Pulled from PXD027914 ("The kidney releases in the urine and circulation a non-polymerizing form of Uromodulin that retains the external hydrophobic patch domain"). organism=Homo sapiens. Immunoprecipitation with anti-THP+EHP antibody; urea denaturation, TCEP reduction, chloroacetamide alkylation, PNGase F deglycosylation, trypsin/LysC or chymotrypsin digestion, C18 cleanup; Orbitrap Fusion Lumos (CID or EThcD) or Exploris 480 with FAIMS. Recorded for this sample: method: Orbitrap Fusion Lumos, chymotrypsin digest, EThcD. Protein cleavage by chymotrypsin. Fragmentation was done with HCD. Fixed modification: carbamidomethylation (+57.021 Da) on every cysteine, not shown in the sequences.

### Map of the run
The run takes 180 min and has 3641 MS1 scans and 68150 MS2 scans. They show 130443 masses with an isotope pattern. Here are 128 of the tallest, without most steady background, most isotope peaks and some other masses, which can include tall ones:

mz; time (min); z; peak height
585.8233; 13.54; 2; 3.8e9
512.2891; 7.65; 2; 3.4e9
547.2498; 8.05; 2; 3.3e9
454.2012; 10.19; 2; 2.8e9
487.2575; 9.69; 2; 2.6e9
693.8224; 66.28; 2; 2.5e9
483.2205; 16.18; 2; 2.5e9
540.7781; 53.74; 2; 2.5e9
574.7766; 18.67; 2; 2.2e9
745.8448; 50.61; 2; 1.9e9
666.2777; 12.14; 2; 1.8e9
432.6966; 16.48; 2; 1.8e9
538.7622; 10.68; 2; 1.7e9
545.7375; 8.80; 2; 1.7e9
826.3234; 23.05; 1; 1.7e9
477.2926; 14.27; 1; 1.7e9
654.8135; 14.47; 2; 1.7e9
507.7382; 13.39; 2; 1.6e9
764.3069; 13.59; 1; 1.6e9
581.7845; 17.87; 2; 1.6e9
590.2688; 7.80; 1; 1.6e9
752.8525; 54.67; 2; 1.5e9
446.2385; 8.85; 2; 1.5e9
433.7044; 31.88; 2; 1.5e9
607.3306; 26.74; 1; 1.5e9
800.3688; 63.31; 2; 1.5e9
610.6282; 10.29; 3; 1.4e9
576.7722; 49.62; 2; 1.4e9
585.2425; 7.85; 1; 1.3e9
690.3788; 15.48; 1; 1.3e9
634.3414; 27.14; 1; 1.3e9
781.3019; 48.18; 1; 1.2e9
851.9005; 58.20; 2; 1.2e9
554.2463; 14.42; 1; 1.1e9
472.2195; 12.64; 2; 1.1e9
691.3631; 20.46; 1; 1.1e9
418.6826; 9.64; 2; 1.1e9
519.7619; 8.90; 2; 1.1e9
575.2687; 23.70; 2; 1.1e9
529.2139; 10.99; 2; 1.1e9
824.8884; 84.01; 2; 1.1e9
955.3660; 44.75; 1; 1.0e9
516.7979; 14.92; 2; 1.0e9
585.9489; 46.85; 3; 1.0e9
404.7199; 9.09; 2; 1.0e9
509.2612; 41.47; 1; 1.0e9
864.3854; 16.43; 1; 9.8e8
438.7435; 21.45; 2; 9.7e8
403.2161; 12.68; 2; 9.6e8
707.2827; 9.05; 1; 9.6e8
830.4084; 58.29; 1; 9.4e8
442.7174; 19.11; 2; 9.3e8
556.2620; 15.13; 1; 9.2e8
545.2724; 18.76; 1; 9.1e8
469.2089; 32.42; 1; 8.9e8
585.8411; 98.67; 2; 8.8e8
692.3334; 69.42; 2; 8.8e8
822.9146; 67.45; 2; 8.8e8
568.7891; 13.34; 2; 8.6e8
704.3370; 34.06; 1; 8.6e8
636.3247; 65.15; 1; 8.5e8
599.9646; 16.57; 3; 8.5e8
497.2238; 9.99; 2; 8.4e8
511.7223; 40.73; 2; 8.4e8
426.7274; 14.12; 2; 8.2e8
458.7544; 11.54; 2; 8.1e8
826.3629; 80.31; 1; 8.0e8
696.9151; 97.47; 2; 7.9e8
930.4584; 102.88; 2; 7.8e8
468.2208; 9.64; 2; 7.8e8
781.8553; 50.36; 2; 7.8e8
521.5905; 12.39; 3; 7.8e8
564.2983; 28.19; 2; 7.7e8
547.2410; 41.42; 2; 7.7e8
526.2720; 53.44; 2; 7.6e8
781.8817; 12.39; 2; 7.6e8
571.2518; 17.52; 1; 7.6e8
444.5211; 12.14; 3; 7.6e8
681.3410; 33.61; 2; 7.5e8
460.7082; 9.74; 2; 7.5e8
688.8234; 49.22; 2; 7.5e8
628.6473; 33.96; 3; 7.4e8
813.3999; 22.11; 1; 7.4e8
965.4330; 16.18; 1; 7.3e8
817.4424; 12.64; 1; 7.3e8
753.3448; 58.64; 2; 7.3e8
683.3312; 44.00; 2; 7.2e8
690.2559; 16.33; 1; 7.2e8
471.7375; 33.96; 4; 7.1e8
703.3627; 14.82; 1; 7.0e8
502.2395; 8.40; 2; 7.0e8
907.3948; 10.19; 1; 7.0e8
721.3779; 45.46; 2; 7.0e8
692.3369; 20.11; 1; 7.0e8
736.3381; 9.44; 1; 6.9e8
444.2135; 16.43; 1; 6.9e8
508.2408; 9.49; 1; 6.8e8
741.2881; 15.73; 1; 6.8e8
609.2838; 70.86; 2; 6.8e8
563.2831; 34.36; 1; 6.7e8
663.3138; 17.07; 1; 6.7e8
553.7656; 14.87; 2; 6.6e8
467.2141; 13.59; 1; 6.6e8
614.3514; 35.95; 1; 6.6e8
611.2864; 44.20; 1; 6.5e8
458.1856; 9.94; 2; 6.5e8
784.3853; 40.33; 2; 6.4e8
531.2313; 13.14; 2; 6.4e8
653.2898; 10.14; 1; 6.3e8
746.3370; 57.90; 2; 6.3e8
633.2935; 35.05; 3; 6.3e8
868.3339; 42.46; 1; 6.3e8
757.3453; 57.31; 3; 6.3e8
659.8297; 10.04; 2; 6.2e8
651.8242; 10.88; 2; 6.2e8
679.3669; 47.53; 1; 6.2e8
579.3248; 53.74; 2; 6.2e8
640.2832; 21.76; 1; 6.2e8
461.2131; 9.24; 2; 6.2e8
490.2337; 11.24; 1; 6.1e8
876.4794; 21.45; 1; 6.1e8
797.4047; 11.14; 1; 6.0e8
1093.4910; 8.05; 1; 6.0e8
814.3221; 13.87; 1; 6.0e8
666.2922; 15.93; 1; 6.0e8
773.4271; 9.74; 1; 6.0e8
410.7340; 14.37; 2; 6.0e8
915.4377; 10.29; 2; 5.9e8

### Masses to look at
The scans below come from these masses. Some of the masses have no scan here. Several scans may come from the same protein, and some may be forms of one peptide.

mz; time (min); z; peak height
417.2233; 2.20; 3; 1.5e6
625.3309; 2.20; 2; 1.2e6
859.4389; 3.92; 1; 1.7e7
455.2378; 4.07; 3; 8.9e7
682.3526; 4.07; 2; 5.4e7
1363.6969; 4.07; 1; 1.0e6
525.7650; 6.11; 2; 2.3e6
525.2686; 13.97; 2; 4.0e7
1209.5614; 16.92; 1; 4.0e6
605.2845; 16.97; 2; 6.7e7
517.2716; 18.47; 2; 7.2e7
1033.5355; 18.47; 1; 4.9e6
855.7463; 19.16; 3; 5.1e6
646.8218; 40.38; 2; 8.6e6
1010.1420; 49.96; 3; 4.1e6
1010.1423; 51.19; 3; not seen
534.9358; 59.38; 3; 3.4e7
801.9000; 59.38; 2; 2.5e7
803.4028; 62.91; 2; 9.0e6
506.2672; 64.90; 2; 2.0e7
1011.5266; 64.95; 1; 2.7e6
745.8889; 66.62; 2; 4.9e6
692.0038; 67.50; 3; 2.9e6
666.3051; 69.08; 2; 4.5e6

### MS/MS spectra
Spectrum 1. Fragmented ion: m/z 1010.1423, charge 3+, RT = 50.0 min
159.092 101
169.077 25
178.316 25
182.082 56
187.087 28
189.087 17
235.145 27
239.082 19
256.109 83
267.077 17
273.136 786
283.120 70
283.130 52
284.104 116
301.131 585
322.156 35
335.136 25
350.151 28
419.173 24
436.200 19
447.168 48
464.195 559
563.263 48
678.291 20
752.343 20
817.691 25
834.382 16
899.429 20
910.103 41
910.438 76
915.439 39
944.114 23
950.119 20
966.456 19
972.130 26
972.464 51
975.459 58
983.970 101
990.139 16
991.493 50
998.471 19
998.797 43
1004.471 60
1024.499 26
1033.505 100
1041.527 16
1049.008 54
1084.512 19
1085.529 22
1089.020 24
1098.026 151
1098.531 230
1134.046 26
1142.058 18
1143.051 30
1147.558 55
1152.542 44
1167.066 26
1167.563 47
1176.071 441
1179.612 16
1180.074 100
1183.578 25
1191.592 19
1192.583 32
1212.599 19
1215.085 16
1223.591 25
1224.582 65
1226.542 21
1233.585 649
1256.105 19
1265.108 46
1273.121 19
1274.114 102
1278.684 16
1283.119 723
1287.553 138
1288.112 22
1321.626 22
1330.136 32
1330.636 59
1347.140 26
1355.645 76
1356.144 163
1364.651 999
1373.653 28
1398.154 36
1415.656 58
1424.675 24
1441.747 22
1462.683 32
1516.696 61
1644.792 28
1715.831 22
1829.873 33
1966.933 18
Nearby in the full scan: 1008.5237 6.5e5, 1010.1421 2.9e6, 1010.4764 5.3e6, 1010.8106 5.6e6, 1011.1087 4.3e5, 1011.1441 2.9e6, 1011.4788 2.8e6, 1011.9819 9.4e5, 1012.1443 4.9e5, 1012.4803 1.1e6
Assignment: NWYVDGVEVHNAKTKPREEQ[Deamidated]YNSTY - about even, 40%; else NWYVDGVEVHNAKTKPREEQYN[Deamidated]STY - less likely, 30%
From: Immunoglobulin gamma-1 heavy chain (P0DOX5) (or a close relative), if the peptide is right
Peak annotations under the best match: 159.092: imm W, 182.082: y1, 189.087: int. ST, 273.136: a2, 283.120: b2-H2O, 283.130: y2, 284.104: b2-NH3, 301.131: b2, 322.156: int. WY-CO, 350.151: int. WY, 436.200: a3, 447.168: b3-NH3, 464.195: b3, 563.263: b4, 678.291: b5, 834.382: b7, 910.103: y23+++, 910.438: y23+++ iso1, 915.439: y15++, 972.130: y24+++, 972.464: y24+++ iso1, 975.459: y16-NH3++, 983.970: y16++, 1004.471: precursor-NH3+++, 1024.499: y17-H2O++, 1033.505: y17++, 1089.020: y18-H2O++, 1098.026: y18++, 1098.531: y18++ iso1, 1147.558: y19++, 1167.066: y20-H2O++, 1167.563: y20-NH3++, 1176.071: y20++, 1191.592: b20++, 1224.582: y21-H2O++, 1233.585: y21++, 1273.121: b21++, 1274.114: y22-H2O++, 1283.119: y22++, 1287.553: y10, 1321.626: b22-NH3++, 1330.136: b22++, 1330.636: b22++ iso1, 1355.645: y23-H2O++, 1356.144: y23-NH3++, 1364.651: y23++, 1373.653: b23++, 1415.656: y11, 1516.696: y12, 1644.792: y13, 1715.831: y14, 1829.873: y15, 1966.933: y16

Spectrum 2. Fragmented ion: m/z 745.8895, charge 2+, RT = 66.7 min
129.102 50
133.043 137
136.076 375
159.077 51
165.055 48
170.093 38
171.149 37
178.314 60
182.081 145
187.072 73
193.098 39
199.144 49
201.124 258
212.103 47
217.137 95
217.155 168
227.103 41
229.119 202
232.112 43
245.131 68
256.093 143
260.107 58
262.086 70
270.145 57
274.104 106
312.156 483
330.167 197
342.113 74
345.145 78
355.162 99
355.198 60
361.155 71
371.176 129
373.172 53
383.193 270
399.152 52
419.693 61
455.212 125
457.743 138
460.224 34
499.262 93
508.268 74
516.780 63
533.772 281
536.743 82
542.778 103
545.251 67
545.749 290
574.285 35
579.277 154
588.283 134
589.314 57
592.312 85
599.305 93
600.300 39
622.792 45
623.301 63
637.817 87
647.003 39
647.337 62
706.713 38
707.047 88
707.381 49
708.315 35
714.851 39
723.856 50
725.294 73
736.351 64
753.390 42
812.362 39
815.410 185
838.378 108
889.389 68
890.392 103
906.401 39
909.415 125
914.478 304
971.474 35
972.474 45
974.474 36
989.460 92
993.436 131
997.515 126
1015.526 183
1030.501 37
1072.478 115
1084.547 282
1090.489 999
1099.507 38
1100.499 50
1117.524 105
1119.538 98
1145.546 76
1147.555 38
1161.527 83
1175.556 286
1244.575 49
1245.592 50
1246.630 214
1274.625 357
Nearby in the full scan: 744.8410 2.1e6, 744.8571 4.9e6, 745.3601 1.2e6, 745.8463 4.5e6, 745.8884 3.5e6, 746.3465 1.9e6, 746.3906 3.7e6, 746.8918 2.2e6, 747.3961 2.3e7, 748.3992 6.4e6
Assignment: MISRTPEVTCVVV - almost certain, 99%
From: Immunoglobulin gamma-1 heavy chain (P0DOX5) (or a close relative)
Peak annotations: 133.043: imm C(cam), 199.144: y2-H2O, 217.137: a2, 217.155: y2, 245.131: b2, 312.156: int. EVT-H2O, 330.167: int. EVT, 361.155: int. VTC, 457.743: b8++, 460.224: int. VTCV, 499.262: b9-H2O++, 508.268: b9++, 579.277: b10-H2O++, 588.283: b10++, 589.314: b5, 637.817: b11++, 815.410: b7, 914.478: b8, 997.515: b9-H2O, 1015.526: b9, 1147.555: a10, 1175.556: b10, 1246.630: a11, 1274.625: b11

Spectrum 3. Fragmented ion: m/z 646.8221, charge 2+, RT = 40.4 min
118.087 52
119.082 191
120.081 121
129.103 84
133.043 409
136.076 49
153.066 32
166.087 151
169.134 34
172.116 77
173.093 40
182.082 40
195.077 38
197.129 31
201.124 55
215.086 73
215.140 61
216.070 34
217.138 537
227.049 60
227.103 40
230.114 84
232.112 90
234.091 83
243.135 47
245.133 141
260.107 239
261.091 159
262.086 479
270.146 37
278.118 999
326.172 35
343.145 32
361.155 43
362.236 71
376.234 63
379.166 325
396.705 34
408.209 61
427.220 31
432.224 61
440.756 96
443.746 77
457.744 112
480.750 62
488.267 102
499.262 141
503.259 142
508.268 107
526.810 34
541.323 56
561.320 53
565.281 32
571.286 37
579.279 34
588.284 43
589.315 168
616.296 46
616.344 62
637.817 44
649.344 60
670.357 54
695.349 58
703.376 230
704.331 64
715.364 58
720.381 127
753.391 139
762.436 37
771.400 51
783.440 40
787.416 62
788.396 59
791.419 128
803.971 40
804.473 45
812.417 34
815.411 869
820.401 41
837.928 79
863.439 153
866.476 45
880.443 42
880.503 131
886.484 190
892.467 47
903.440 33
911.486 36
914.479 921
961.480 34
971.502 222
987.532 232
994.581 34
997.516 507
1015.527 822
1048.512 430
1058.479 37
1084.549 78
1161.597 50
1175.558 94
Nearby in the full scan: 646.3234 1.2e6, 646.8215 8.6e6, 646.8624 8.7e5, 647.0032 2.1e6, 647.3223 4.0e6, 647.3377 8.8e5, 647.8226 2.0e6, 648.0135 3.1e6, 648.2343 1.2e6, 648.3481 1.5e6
Compared with scan 2, the neutral mass is about 198.13 Da lighter. Shared peaks include that scan's b5, b7, b8, b8++, b9, b9++, b10 and b10++.
Assignment: MISRTPEVTCV - almost certain, 99%
From: Immunoglobulin gamma-1 heavy chain (P0DOX5) (or a close relative)
Peak annotations: 118.087: y1, 133.043: imm C(cam), 201.124: int. IS, 217.138: a2, 227.103: int. PE, 234.091: int. TC-CO, 245.133: b2, 260.107: y2-H2O, 262.086: int. TC, 278.118: y2, 326.172: int. PEV, 361.155: y3-H2O, 379.166: y3, 408.209: b7++, 427.220: int. TPEV, 457.744: b8++, 488.267: b4, 499.262: b9-H2O++, 508.268: b9++, 561.320: a5, 579.279: b10-H2O++, 588.284: b10++, 589.315: b5, 637.817: precursor-H2O++, 704.331: y6, 787.416: a7, 815.411: b7, 886.484: a8, 914.479: b8, 961.480: y8, 987.532: a9, 997.516: b9-H2O, 1015.527: b9, 1048.512: y9, 1161.597: y10, 1175.558: b10

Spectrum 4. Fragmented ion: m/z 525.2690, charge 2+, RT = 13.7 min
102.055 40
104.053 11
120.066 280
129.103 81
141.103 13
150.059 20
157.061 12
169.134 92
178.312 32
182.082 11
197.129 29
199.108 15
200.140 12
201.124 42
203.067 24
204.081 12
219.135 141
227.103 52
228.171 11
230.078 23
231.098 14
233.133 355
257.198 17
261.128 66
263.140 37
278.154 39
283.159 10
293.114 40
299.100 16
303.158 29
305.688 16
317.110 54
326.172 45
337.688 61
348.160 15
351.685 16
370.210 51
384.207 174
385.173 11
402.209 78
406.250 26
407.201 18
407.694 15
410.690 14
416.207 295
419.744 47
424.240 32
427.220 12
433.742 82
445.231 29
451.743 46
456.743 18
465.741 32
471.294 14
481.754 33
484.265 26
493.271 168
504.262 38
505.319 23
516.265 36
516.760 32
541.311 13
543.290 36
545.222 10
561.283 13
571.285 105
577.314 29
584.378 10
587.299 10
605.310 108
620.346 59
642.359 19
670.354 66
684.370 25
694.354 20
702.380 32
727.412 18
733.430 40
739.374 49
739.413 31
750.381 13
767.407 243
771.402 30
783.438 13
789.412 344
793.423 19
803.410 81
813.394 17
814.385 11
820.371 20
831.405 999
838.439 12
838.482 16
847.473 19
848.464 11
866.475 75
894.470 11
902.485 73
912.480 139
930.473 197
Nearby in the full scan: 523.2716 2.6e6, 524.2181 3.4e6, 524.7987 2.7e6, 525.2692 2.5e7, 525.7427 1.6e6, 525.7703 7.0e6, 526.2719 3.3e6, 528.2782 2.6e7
Assignment: M[Oxidation]ISRTPEVT - almost certain, 99%
From: Immunoglobulin gamma-1 heavy chain (P0DOX5) (or a close relative)
Peak annotations: 102.055: y1-H2O, 104.053: imm M, 120.066: y1, 197.129: b2-CH4SO, 199.108: int. TP, 201.124: y2-H2O, 219.135: y2, 227.103: int. PE, 233.133: a2, 261.128: b2, 303.158: b5++, 326.172: int. PEV, 348.160: b3, 351.685: b6++, 407.201: b7-H2O++, 407.694: b7-NH3++, 416.207: b7++, 427.220: y4-H2O, 445.231: y4, 465.741: b8++, 493.271: precursor-CH4SO++, 504.262: b4, 516.265: precursor-H2O++, 516.760: precursor-NH3++, 541.311: b5-CH4SO, 577.314: a5, 587.299: b5-H2O, 605.310: b5, 684.370: y6-H2O, 702.380: y6, 767.407: b7-CH4SO, 771.402: y7-H2O, 789.412: y7, 803.410: a7, 813.394: b7-H2O, 814.385: b7-NH3, 831.405: b7, 866.475: b8-CH4SO, 902.485: a8, 930.473: b8

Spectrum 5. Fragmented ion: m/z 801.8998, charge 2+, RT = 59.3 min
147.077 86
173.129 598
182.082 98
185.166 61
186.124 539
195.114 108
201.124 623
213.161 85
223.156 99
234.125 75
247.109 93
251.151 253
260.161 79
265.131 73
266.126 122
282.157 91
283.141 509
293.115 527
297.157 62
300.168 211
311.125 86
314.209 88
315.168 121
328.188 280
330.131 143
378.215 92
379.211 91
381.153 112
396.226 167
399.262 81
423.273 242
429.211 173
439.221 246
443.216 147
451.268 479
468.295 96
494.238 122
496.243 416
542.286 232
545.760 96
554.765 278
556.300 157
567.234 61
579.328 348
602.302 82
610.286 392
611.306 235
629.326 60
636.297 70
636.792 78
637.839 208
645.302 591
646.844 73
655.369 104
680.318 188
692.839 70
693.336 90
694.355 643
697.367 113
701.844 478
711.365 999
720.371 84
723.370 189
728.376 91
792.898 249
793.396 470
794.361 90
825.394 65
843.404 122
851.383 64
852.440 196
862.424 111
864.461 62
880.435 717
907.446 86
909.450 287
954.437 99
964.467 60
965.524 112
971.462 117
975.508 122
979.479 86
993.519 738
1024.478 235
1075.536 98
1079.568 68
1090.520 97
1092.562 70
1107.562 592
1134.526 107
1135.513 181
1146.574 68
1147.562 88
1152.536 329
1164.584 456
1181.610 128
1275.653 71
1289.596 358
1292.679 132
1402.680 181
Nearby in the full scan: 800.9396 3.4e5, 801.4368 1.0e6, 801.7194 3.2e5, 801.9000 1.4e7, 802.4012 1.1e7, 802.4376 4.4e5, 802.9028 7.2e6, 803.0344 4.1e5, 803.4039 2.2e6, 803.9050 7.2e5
Assignment: TVLHQDWLNGKEY - almost certain, 99%
From: Immunoglobulin gamma-1 heavy chain (P0DOX5) (or a close relative)
Peak annotations: 173.129: a2, 182.082: y1, 185.166: int. VL-CO, 186.124: int. GK, 201.124: b2, 213.161: int. VL, 223.156: int. LH-CO, 251.151: int. LH, 266.126: int. HQ, 293.115: y2-H2O, 297.157: int. GKE-H2O, 300.168: int. NGK, 311.125: y2, 314.209: b3, 315.168: int. GKE, 379.211: int. LHQ, 381.153: int. HQD, 423.273: a4, 429.211: int. NGKE, 439.221: y3, 451.268: b4, 494.238: int. LHQD, 496.243: y4, 567.234: int. HQDW, 579.328: b5, 610.286: y5, 636.297: y10-H2O++, 636.792: y10-NH3++, 637.839: b11-H2O++, 645.302: y10++, 646.844: b11++, 692.839: y11-H2O++, 693.336: y11-NH3++, 694.355: b6, 701.844: y11++, 711.365: b12++, 723.370: y6, 792.898: precursor-H2O++, 793.396: precursor-NH3++, 852.440: a7, 862.424: b7-H2O, 880.435: b7, 909.450: y7, 965.524: a8, 975.508: b8-H2O, 993.519: b8, 1024.478: y8, 1079.568: a9, 1107.562: b9, 1134.526: y9-H2O, 1135.513: y9-NH3, 1146.574: b10-H2O, 1147.562: b10-NH3, 1152.536: y9, 1164.584: b10, 1275.653: b11-NH3, 1289.596: y10, 1292.679: b11, 1402.680: y11

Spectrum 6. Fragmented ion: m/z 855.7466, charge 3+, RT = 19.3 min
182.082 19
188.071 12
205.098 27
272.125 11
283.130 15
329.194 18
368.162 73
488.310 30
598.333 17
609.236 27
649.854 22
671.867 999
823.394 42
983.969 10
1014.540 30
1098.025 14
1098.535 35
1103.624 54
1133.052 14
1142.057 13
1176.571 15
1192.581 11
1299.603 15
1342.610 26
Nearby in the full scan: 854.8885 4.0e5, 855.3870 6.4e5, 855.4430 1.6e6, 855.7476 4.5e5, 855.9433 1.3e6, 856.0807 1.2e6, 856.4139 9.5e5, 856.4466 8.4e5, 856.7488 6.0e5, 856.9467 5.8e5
Assignment: VDGVEVHN[Deamidated]AKTKPREEQYNSTY - about even, 40%; else VDGVEVHNAKTKPREEQYN[Deamidated]STY - less likely, 35%
From: Immunoglobulin gamma-1 heavy chain (P0DOX5) (or a close relative), if the peptide is right
Peak annotations under the best match: 182.082: y1, 272.125: b3, 283.130: y2, 983.969: y16++, 1098.025: y18++, 1098.535: b19++, 1133.052: b20-H2O++, 1142.057: b20++, 1192.581: b21++

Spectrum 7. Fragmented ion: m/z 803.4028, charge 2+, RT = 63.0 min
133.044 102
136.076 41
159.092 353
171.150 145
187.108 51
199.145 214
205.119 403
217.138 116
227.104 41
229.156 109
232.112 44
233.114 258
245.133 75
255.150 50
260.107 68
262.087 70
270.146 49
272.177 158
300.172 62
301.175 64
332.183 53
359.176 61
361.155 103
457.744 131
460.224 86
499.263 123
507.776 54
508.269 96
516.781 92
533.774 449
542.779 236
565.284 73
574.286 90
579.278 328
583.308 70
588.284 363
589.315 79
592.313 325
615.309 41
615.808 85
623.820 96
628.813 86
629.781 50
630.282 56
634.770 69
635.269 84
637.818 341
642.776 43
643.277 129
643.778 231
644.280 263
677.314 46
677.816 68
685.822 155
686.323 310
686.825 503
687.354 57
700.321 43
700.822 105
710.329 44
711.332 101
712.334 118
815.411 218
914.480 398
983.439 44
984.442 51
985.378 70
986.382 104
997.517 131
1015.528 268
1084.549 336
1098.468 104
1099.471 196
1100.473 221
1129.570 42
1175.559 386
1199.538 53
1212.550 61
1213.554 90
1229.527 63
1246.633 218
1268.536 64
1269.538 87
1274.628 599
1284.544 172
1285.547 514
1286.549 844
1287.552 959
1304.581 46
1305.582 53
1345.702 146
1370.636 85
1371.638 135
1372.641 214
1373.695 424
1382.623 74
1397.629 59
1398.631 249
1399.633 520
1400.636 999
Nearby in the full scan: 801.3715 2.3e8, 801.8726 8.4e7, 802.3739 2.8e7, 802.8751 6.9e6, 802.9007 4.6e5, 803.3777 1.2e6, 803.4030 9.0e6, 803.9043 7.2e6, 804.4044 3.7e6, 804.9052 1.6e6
Relative to scan 2, the neutral mass is about 115.03 Da heavier. Recurring here: scan 2's b8, b8++, b9, b9++, b10, b10++, b11 and b11++. Moved by the same mass: scan 2's y2 to 332.183 (y3 here).
Assignment: MISRTPEVTCVVVD - highly likely, 85%; else MIRSTPEVTCVVVD - less likely, 10%
From: Immunoglobulin gamma-1 heavy chain (P0DOX5) (or a close relative)
Peak annotations under the best match: 133.044: imm C(cam), 217.138: a2, 233.114: y2, 245.133: b2, 332.183: y3, 359.176: int. CVV, 361.155: int. VTC, 457.744: b8++, 460.224: int. VTCV, 499.263: b9-H2O++, 508.269: b9++, 579.278: b10-H2O++, 588.284: b10++, 589.315: b5, 628.813: b11-H2O++, 637.818: b11++, 686.323: int. PEVTCV, 687.354: b12++, 815.411: b7, 914.480: b8, 997.517: b9-H2O, 1015.528: b9, 1175.559: b10, 1246.633: a11, 1274.628: b11, 1345.702: a12, 1373.695: b12

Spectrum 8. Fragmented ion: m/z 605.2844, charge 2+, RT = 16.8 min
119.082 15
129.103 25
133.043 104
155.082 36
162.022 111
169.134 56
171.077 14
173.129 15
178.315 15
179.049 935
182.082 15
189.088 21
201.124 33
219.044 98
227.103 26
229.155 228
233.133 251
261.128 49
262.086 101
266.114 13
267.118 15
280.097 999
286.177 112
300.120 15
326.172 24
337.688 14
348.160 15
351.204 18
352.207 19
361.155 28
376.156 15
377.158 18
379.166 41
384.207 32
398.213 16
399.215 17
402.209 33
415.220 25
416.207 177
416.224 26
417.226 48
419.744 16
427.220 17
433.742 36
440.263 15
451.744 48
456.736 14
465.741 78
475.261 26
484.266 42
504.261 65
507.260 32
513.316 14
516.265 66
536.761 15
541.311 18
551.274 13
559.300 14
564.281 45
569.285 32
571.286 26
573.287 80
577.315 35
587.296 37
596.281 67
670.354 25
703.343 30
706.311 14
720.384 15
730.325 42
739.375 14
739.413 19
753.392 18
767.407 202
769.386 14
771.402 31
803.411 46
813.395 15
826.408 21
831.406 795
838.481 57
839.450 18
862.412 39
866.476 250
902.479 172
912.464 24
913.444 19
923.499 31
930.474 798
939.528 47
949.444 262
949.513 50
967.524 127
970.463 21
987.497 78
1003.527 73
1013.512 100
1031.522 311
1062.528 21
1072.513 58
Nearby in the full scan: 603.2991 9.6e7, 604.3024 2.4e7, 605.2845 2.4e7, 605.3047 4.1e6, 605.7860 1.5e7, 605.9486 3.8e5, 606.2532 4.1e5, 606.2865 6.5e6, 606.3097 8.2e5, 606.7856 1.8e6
Relative to scan 4, the neutral mass is about 160.03 Da heavier. Recurring here: that scan's b2, b3, b4, b7, b7++, b8 and b8++. Shifted by that mass: that scan's y1 to 280.097 (y2 here), y2 to 379.166 (y3 here), y6 to 862.412 (y7 here), y7 to 949.444 (y8 here).
Assignment: M[Oxidation]ISRTPEVTC - almost certain, 99%
From: Immunoglobulin gamma-1 heavy chain (P0DOX5) (or a close relative)
Peak annotations: 133.043: imm C(cam), 173.129: int. IS-CO, 179.049: y1, 201.124: int. IS, 227.103: int. PE, 233.133: a2, 261.128: b2, 262.086: y2-H2O, 280.097: y2, 326.172: int. PEV, 348.160: b3, 361.155: y3-H2O, 379.166: y3, 416.207: b7++, 427.220: int. TPEV, 440.263: b4-CH4SO, 456.736: b8-H2O++, 465.741: b8++, 504.261: b4, 507.260: b9-H2O++, 516.265: b9++, 541.311: b5-CH4SO, 573.287: precursor-CH4SO++, 587.296: b5-H2O, 596.281: precursor-H2O++, 706.311: y6, 767.407: b7-CH4SO, 803.411: a7, 813.395: b7-H2O, 831.406: b7, 862.412: y7, 866.476: b8-CH4SO, 902.479: a8, 912.464: b8-H2O, 913.444: b8-NH3, 930.474: b8, 949.444: y8, 967.524: b9-CH4SO, 1003.527: a9, 1013.512: b9-H2O, 1031.522: b9, 1062.528: y9

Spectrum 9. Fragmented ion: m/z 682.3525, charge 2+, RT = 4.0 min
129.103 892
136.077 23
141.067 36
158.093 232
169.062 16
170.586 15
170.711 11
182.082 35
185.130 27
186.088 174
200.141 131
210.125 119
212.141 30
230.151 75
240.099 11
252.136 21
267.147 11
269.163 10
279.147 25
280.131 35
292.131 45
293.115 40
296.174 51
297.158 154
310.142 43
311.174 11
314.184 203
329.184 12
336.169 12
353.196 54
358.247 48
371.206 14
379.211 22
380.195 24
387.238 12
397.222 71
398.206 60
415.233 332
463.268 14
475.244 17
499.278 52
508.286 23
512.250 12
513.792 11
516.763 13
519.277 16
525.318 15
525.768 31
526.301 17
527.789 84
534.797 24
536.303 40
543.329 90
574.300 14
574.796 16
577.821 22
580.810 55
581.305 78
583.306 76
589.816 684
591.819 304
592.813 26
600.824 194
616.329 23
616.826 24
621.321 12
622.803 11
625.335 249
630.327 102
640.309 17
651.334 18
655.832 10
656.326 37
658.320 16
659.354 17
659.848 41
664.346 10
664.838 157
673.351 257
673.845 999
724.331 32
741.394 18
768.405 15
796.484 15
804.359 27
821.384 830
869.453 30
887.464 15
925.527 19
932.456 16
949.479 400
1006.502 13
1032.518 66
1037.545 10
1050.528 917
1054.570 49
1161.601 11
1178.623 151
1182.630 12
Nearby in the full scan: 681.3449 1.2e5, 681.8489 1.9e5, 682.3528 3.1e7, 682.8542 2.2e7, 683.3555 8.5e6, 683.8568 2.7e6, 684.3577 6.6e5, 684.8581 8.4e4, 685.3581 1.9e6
Assignment: NAKTKPREEQY - almost certain, 99%
From: Immunoglobulin gamma-1 heavy chain (P0DOX5) (or a close relative)
Peak annotations: 136.077: imm Y, 158.093: a2, 169.062: b2-NH3, 182.082: y1, 186.088: b2, 200.141: int. AK, 212.141: int. KT-H2O, 230.151: int. KT, 292.131: y2-H2O, 293.115: y2-NH3, 296.174: b3-H2O, 297.158: b3-NH3, 310.142: y2, 314.184: b3, 358.247: int. KTK, 387.238: a4, 397.222: b4-H2O, 398.206: b4-NH3, 415.233: b4, 463.268: b8++, 475.244: y7++, 512.250: int. PREE, 516.763: y8-H2O++, 519.277: b9-NH3++, 525.318: b5-H2O, 525.768: y8++, 526.301: b5-NH3, 527.789: b9++, 543.329: b5, 580.810: y9-H2O++, 581.305: y9-NH3++, 583.306: b10-NH3++, 589.816: y9++, 591.819: b10++, 616.329: y10-H2O++, 616.826: y10-NH3++, 625.335: y10++, 640.309: int. PREEQ, 673.351: precursor-H2O++, 673.845: precursor-NH3++, 724.331: y5, 796.484: b7, 804.359: y6-NH3, 821.384: y6, 925.527: b8, 932.456: y7-NH3, 949.479: y7, 1032.518: y8-H2O, 1037.545: b9-NH3, 1050.528: y8, 1054.570: b9, 1161.601: y9-NH3, 1178.623: y9, 1182.630: b10

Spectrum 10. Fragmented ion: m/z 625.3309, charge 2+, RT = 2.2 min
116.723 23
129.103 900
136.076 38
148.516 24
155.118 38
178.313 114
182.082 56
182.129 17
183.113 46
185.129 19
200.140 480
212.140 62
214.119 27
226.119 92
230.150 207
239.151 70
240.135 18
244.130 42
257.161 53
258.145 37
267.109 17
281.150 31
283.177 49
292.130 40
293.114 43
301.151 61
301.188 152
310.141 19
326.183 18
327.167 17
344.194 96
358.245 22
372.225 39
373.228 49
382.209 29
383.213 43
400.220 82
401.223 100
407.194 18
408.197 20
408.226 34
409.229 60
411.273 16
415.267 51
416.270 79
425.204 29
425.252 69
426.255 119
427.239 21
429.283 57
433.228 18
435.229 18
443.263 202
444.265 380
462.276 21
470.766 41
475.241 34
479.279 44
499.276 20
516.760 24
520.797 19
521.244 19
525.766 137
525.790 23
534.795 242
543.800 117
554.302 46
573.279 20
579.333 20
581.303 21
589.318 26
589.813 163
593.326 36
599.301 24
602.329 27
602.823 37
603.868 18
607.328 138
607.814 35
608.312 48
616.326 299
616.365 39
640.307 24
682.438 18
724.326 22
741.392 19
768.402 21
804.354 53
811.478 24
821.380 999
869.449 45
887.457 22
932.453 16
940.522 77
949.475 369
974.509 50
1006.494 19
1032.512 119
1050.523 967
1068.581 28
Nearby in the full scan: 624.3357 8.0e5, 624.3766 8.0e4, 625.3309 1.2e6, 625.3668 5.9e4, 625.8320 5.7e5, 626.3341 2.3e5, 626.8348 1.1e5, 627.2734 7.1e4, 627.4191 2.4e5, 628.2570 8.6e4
Against scan 9, the neutral mass is about 114.04 Da lighter. Recurring here: that scan's y2, y5, y6, y7, y7++, y8, y8++ and y9++. Moved by the same mass: scan 9's b3 to 200.140 (b2 here), b4 to 301.188 (b3 here), b5 to 429.283 (b4 here), b7 to 682.438 (b6 here), b8 to 811.478 (b7 here).
Assignment: AKTKPREEQY - almost certain, 99%
From: Immunoglobulin gamma-1 heavy chain (P0DOX5) (or a close relative)
Peak annotations: 136.076: imm Y, 182.082: y1, 182.129: b2-H2O, 183.113: b2-NH3, 200.140: b2, 212.140: int. KT-H2O, 230.150: int. KT, 283.177: b3-H2O, 292.130: y2-H2O, 293.114: y2-NH3, 301.188: b3, 310.141: y2, 358.245: int. KTK, 411.273: b4-H2O, 429.283: b4, 470.766: b8++, 475.241: y7++, 516.760: y8-H2O++, 525.766: y8++, 525.790: b9-H2O++, 534.795: b9++, 581.303: y9-NH3++, 589.813: y9++, 616.326: precursor-H2O++, 640.307: int. PREEQ, 682.438: b6, 724.326: y5, 804.354: y6-NH3, 811.478: b7, 821.380: y6, 932.453: y7-NH3, 940.522: b8, 949.475: y7, 1032.512: y8-H2O, 1050.523: y8, 1068.581: b9

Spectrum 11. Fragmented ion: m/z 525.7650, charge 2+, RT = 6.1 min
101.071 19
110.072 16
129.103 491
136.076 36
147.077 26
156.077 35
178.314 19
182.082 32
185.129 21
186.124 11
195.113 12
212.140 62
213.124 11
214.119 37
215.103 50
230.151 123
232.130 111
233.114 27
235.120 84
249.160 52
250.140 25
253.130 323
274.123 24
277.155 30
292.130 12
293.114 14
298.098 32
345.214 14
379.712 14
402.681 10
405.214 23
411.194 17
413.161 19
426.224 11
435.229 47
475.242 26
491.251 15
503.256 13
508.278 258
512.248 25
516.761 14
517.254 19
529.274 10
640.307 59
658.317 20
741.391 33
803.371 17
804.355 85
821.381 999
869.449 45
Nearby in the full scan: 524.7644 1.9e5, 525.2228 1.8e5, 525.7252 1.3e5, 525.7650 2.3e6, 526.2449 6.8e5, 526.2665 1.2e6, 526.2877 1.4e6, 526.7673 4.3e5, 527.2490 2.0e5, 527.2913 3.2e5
Compared with scan 10, this peptide measures about 199.13 Da lighter. Shared peaks include scan 10's y1, y6 and y7++. Moved by the same mass, divided by the ion's charge: scan 10's b4 to 230.151 (b2 here), b8 to 741.391 (b6 here), b9 to 869.449 (b7 here), b9++ to 435.229 (b7++ here).
Assignment: TKPREEQY - almost certain, 98%
From: Immunoglobulin gamma-1 heavy chain (P0DOX5) (or a close relative)
Peak annotations: 101.071: imm Q, 136.076: imm Y, 182.082: y1, 212.140: b2-H2O, 213.124: b2-NH3, 230.151: b2, 292.130: y2-H2O, 293.114: y2-NH3, 402.681: y6-NH3++, 411.194: y6++, 426.224: b7-H2O++, 435.229: b7++, 475.242: y7++, 512.248: int. PREE, 516.761: precursor-H2O++, 517.254: precursor-NH3++, 640.307: int. PREEQ, 741.391: b6, 803.371: y6-H2O, 804.355: y6-NH3, 821.381: y6, 869.449: b7

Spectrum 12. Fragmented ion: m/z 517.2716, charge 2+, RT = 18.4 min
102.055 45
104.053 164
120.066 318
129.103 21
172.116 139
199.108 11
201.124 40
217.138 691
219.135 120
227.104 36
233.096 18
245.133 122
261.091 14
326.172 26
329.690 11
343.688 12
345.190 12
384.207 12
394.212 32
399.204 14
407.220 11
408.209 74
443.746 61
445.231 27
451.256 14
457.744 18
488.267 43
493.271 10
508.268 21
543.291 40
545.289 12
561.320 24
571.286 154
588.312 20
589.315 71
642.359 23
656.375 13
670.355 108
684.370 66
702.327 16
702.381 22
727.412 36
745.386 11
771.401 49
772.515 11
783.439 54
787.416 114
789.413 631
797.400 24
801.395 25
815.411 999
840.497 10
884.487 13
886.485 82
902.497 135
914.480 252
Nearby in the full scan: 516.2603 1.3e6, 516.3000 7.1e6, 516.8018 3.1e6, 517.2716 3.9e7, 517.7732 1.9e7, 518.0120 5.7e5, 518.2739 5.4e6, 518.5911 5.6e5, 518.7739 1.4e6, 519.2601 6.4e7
Relative to scan 4, this peptide measures about 15.99 Da lighter. Shared peaks include scan 4's y1, y2, y4, y6 and y7. Moved by the same mass, divided by the ion's charge: that scan's b2 to 245.133, b4 to 488.267, b5 to 589.315, b6++ to 343.688, b7 to 815.411.
Assignment: MISRTPEVT - almost certain, 99%
From: Immunoglobulin gamma-1 heavy chain (P0DOX5) (or a close relative)
Peak annotations: 102.055: y1-H2O, 104.053: imm M, 120.066: y1, 199.108: int. TP, 201.124: y2-H2O, 217.138: a2, 219.135: y2, 227.104: int. PE, 245.133: b2, 326.172: int. PEV, 343.688: b6++, 345.190: int. SRT, 399.204: b7-H2O++, 408.209: b7++, 445.231: y4, 457.744: b8++, 488.267: b4, 508.268: precursor-H2O++, 561.320: a5, 589.315: b5, 684.370: y6-H2O, 702.381: y6, 771.401: y7-H2O, 787.416: a7, 789.413: y7, 797.400: b7-H2O, 815.411: b7, 884.487: y8-H2O, 886.485: a8, 902.497: y8, 914.480: b8

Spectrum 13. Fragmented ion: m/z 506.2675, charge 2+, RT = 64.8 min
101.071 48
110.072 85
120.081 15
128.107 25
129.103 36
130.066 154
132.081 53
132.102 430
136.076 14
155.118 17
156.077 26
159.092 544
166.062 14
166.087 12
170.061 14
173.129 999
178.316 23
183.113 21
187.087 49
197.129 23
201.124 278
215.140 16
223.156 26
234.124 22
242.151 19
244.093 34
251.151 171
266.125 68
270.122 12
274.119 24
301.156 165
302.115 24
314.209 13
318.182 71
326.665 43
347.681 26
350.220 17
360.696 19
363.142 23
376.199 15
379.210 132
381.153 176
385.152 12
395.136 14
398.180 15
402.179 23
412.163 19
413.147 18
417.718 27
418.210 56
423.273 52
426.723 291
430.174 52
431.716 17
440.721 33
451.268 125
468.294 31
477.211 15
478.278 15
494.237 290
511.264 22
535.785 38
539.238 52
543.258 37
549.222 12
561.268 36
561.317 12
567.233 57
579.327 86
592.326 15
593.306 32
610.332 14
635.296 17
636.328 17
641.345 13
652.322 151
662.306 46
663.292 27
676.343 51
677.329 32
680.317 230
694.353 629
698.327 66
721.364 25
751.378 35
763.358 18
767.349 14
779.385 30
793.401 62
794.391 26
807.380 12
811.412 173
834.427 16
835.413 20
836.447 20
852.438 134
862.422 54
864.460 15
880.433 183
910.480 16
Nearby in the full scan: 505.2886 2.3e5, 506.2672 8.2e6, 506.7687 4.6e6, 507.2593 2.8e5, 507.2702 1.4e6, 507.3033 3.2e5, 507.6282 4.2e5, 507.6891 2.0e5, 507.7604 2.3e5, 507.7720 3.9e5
Relative to scan 5, the neutral mass is about 591.26 Da lighter. The peaks in common include that scan's b2, b3, b4, b5, b6 and b7. Moved by the same mass: scan 5's y6 to 132.102 (y1 here), y7 to 318.182 (y2 here), y9 to 561.268 (y4 here), y10 to 698.327 (y5 here), y11 to 811.412 (y6 here).
Assignment: TVLHQDWL - almost certain, 99%
From: Immunoglobulin gamma-1 heavy chain (P0DOX5) (or a close relative)
Peak annotations: 101.071: imm Q, 110.072: imm H, 132.102: y1, 159.092: imm W, 173.129: a2, 183.113: b2-H2O, 201.124: b2, 223.156: int. LH-CO, 244.093: int. QD, 251.151: int. LH, 266.125: int. HQ, 274.119: int. DW-CO, 302.115: int. DW, 314.209: b3, 318.182: y2, 347.681: b6++, 350.220: int. VLH, 379.210: int. LHQ, 381.153: int. HQD, 423.273: a4, 430.174: int. QDW, 431.716: b7-H2O++, 440.721: b7++, 451.268: b4, 478.278: int. VLHQ, 494.237: int. LHQD, 543.258: y4-H2O, 561.268: y4, 561.317: b5-H2O, 567.233: int. HQDW, 579.327: b5, 676.343: b6-H2O, 677.329: b6-NH3, 680.317: y5-H2O, 694.353: b6, 698.327: y5, 793.401: y6-H2O, 794.391: y6-NH3, 811.412: y6, 852.438: a7, 862.422: b7-H2O, 880.433: b7, 910.480: y7

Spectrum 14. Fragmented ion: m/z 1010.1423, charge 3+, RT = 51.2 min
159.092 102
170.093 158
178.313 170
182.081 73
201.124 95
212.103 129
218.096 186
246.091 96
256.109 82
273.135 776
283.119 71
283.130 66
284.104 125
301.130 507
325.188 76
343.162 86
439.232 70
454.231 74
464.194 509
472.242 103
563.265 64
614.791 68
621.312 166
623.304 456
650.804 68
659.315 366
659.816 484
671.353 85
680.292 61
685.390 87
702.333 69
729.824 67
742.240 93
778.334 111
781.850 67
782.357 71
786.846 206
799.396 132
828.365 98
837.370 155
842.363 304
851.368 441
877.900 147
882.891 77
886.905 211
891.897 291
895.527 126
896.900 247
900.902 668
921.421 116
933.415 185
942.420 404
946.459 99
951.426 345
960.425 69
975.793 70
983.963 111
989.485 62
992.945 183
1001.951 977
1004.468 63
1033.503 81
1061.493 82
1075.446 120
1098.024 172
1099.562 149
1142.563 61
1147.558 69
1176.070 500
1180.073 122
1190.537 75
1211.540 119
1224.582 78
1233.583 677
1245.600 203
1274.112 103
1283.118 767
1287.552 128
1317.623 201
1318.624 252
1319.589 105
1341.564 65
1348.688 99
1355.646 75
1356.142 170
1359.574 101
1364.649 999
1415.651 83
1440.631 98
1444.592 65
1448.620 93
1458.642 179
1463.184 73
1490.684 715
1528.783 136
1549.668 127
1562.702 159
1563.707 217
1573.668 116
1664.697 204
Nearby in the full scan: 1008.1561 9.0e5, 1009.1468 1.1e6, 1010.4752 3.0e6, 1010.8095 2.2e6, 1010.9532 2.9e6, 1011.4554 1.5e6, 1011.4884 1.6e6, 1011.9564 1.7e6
Assignment: NWYVDGVEVHNAKTKPREEQYN[Deamidated]STY - highly likely, 90%; else NWYVDGVEVHNAKTKPREEQ[Deamidated]YNSTY - less likely, 10%
From: Immunoglobulin gamma-1 heavy chain (P0DOX5) (or a close relative)
Peak annotations under the best match: 159.092: imm W, 182.081: y1, 273.135: a2, 283.119: b2-H2O, 283.130: y2, 284.104: b2-NH3, 301.130: b2, 464.194: b3, 563.265: b4, 983.963: y16++, 1004.468: precursor-NH3+++, 1033.503: y17++, 1098.024: y18++, 1147.558: y19++, 1176.070: y20++, 1224.582: y21-H2O++, 1233.583: y21++, 1274.112: y22-H2O++, 1283.118: y22++, 1287.552: y10, 1355.646: y23-H2O++, 1356.142: y23-NH3++, 1364.649: y23++, 1415.651: y11

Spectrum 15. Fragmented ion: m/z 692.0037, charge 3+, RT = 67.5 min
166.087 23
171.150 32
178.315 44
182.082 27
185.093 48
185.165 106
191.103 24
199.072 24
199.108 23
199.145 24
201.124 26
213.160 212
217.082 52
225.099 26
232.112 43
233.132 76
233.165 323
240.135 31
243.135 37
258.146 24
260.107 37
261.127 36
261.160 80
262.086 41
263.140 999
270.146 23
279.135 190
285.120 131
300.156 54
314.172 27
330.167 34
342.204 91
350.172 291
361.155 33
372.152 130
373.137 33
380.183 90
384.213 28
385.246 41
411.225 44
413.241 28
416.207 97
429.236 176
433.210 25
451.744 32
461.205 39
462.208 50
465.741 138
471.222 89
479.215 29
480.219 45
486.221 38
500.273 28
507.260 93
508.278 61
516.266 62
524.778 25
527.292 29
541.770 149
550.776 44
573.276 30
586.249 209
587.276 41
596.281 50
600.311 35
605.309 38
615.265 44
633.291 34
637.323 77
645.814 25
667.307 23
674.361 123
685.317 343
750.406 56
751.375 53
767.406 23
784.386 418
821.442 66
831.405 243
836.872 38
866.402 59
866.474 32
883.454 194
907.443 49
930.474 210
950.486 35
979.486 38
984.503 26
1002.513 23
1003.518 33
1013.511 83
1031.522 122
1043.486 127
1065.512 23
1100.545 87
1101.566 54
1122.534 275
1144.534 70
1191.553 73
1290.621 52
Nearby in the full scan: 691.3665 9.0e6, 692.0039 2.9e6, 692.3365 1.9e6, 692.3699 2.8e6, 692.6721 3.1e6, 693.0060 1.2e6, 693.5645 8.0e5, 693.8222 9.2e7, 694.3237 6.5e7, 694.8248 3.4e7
Against scan 8, this peptide measures about 864.44 Da heavier. The peaks in common include scan 8's b2, b7, b7++, b8, b8++, b9 and b9++. Moved by the same mass: that scan's y1 to 1043.486 (y9 here), y2 to 1144.534 (y10 here).
Assignment: M[Oxidation]ISRTPEVTCVVVDVSHE - almost certain, 99%
From: Immunoglobulin gamma-1 heavy chain (P0DOX5) (or a close relative)
Peak annotations: 233.132: a2, 261.127: b2, 285.120: y2, 314.172: int. VVD, 330.167: int. EVT, 361.155: int. VTC, 372.152: y3, 413.241: int. VVVD, 416.207: b7++, 465.741: b8++, 471.222: y4, 507.260: b9-H2O++, 516.266: b9++, 586.249: y5, 587.276: b10-H2O++, 596.281: b10++, 605.309: b5, 645.814: b11++, 667.307: y6-H2O, 685.317: y6, 767.406: b7-CH4SO, 784.386: y7, 831.405: b7, 866.474: b8-CH4SO, 883.454: y8, 907.443: y16++, 930.474: b8, 1013.511: b9-H2O, 1031.522: b9, 1043.486: y9, 1144.534: y10, 1191.553: b10, 1290.621: b11

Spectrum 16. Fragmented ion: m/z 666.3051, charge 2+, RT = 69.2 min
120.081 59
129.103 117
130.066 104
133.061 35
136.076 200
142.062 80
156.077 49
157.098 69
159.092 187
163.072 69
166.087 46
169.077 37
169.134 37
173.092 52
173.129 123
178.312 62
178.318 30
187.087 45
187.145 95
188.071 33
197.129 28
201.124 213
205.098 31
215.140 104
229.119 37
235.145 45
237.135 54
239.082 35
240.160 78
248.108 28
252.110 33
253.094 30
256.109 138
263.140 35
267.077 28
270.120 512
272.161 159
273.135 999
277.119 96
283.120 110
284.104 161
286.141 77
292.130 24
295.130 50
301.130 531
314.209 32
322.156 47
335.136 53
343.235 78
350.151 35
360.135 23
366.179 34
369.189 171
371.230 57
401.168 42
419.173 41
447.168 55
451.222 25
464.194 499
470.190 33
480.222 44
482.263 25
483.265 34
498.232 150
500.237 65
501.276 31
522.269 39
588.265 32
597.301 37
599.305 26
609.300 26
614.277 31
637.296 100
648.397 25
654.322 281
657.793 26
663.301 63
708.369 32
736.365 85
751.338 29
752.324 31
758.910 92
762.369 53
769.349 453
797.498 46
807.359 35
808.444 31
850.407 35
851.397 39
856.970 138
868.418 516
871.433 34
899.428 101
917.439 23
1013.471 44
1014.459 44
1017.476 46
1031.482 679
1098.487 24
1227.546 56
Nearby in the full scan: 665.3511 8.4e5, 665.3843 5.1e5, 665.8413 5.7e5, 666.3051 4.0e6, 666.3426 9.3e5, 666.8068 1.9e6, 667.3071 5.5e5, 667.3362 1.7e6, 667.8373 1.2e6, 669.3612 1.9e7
Assignment: NWYVDGVEVHN - almost certain, 99%
From: Immunoglobulin gamma-1 heavy chain (P0DOX5) (or a close relative)
Peak annotations: 129.103: int. GV-CO, 133.061: y1, 136.076: imm Y, 157.098: int. GV, 159.092: imm W, 201.124: int. VE-CO, 229.119: int. VE, 235.145: int. YV-CO, 237.135: int. VH, 252.110: y2-H2O, 253.094: y2-NH3, 263.140: int. YV, 270.120: y2, 273.135: a2, 283.120: b2-H2O, 284.104: b2-NH3, 286.141: int. GVE, 301.130: b2, 322.156: int. WY-CO, 350.151: int. WY, 366.179: int. EVH, 369.189: y3, 401.168: int. DGVE, 447.168: b3-NH3, 464.194: b3, 480.222: y4-H2O, 498.232: y4, 597.301: y5, 637.296: y6-NH3, 654.322: y6, 657.793: precursor-NH3++, 751.338: y7-H2O, 752.324: y7-NH3, 769.349: y7, 850.407: y8-H2O, 851.397: y8-NH3, 868.418: y8, 1013.471: y9-H2O, 1014.459: y9-NH3, 1031.482: y9

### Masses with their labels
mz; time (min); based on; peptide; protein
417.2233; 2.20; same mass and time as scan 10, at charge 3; AKTKPREEQY; Immunoglobulin gamma-1 heavy chain (P0DOX5) (or a close relative)
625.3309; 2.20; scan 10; AKTKPREEQY; Immunoglobulin gamma-1 heavy chain (P0DOX5) (or a close relative)
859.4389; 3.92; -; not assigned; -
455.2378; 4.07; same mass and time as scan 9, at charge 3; NAKTKPREEQY; Immunoglobulin gamma-1 heavy chain (P0DOX5) (or a close relative)
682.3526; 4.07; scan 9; NAKTKPREEQY; Immunoglobulin gamma-1 heavy chain (P0DOX5) (or a close relative)
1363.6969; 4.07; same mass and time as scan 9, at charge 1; NAKTKPREEQY; Immunoglobulin gamma-1 heavy chain (P0DOX5) (or a close relative)
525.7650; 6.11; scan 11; TKPREEQY; Immunoglobulin gamma-1 heavy chain (P0DOX5) (or a close relative)
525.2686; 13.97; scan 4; M[Oxidation]ISRTPEVT; Immunoglobulin gamma-1 heavy chain (P0DOX5) (or a close relative)
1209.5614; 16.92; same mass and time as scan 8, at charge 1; M[Oxidation]ISRTPEVTC; Immunoglobulin gamma-1 heavy chain (P0DOX5) (or a close relative)
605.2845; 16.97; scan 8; M[Oxidation]ISRTPEVTC; Immunoglobulin gamma-1 heavy chain (P0DOX5) (or a close relative)
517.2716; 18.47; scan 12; MISRTPEVT; Immunoglobulin gamma-1 heavy chain (P0DOX5) (or a close relative)
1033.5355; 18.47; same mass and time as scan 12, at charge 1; MISRTPEVT; Immunoglobulin gamma-1 heavy chain (P0DOX5) (or a close relative)
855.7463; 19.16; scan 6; VDGVEVHN[Deamidated]AKTKPREEQYNSTY (only a guess); Immunoglobulin gamma-1 heavy chain (P0DOX5) (or a close relative), if the peptide is right
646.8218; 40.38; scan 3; MISRTPEVTCV; Immunoglobulin gamma-1 heavy chain (P0DOX5) (or a close relative)
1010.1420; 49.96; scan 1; NWYVDGVEVHNAKTKPREEQ[Deamidated]YNSTY (only a guess); Immunoglobulin gamma-1 heavy chain (P0DOX5) (or a close relative), if the peptide is right
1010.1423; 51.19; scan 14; NWYVDGVEVHNAKTKPREEQYN[Deamidated]STY (site uncertain); Immunoglobulin gamma-1 heavy chain (P0DOX5) (or a close relative)
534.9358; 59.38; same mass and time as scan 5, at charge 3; TVLHQDWLNGKEY; Immunoglobulin gamma-1 heavy chain (P0DOX5) (or a close relative)
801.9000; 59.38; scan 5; TVLHQDWLNGKEY; Immunoglobulin gamma-1 heavy chain (P0DOX5) (or a close relative)
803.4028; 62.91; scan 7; MISRTPEVTCVVVD; Immunoglobulin gamma-1 heavy chain (P0DOX5) (or a close relative)
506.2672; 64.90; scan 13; TVLHQDWL; Immunoglobulin gamma-1 heavy chain (P0DOX5) (or a close relative)
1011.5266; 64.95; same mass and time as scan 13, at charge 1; TVLHQDWL; Immunoglobulin gamma-1 heavy chain (P0DOX5) (or a close relative)
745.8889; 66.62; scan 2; MISRTPEVTCVVV; Immunoglobulin gamma-1 heavy chain (P0DOX5) (or a close relative)
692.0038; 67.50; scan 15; M[Oxidation]ISRTPEVTCVVVDVSHE; Immunoglobulin gamma-1 heavy chain (P0DOX5) (or a close relative)
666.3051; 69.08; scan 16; NWYVDGVEVHN; Immunoglobulin gamma-1 heavy chain (P0DOX5) (or a close relative)

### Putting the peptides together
- Scans 2, 3, 4, 5, 7, 8, 9, 10, 11, 12, 13, 14, 15 and 16: 13 peptides of Immunoglobulin gamma-1 heavy chain (P0DOX5). These scans cover residues 254-271, 278-302 and 309-321 of its 449 residues. Each could also come from a close relative. Scans 1 and 6 may belong here too.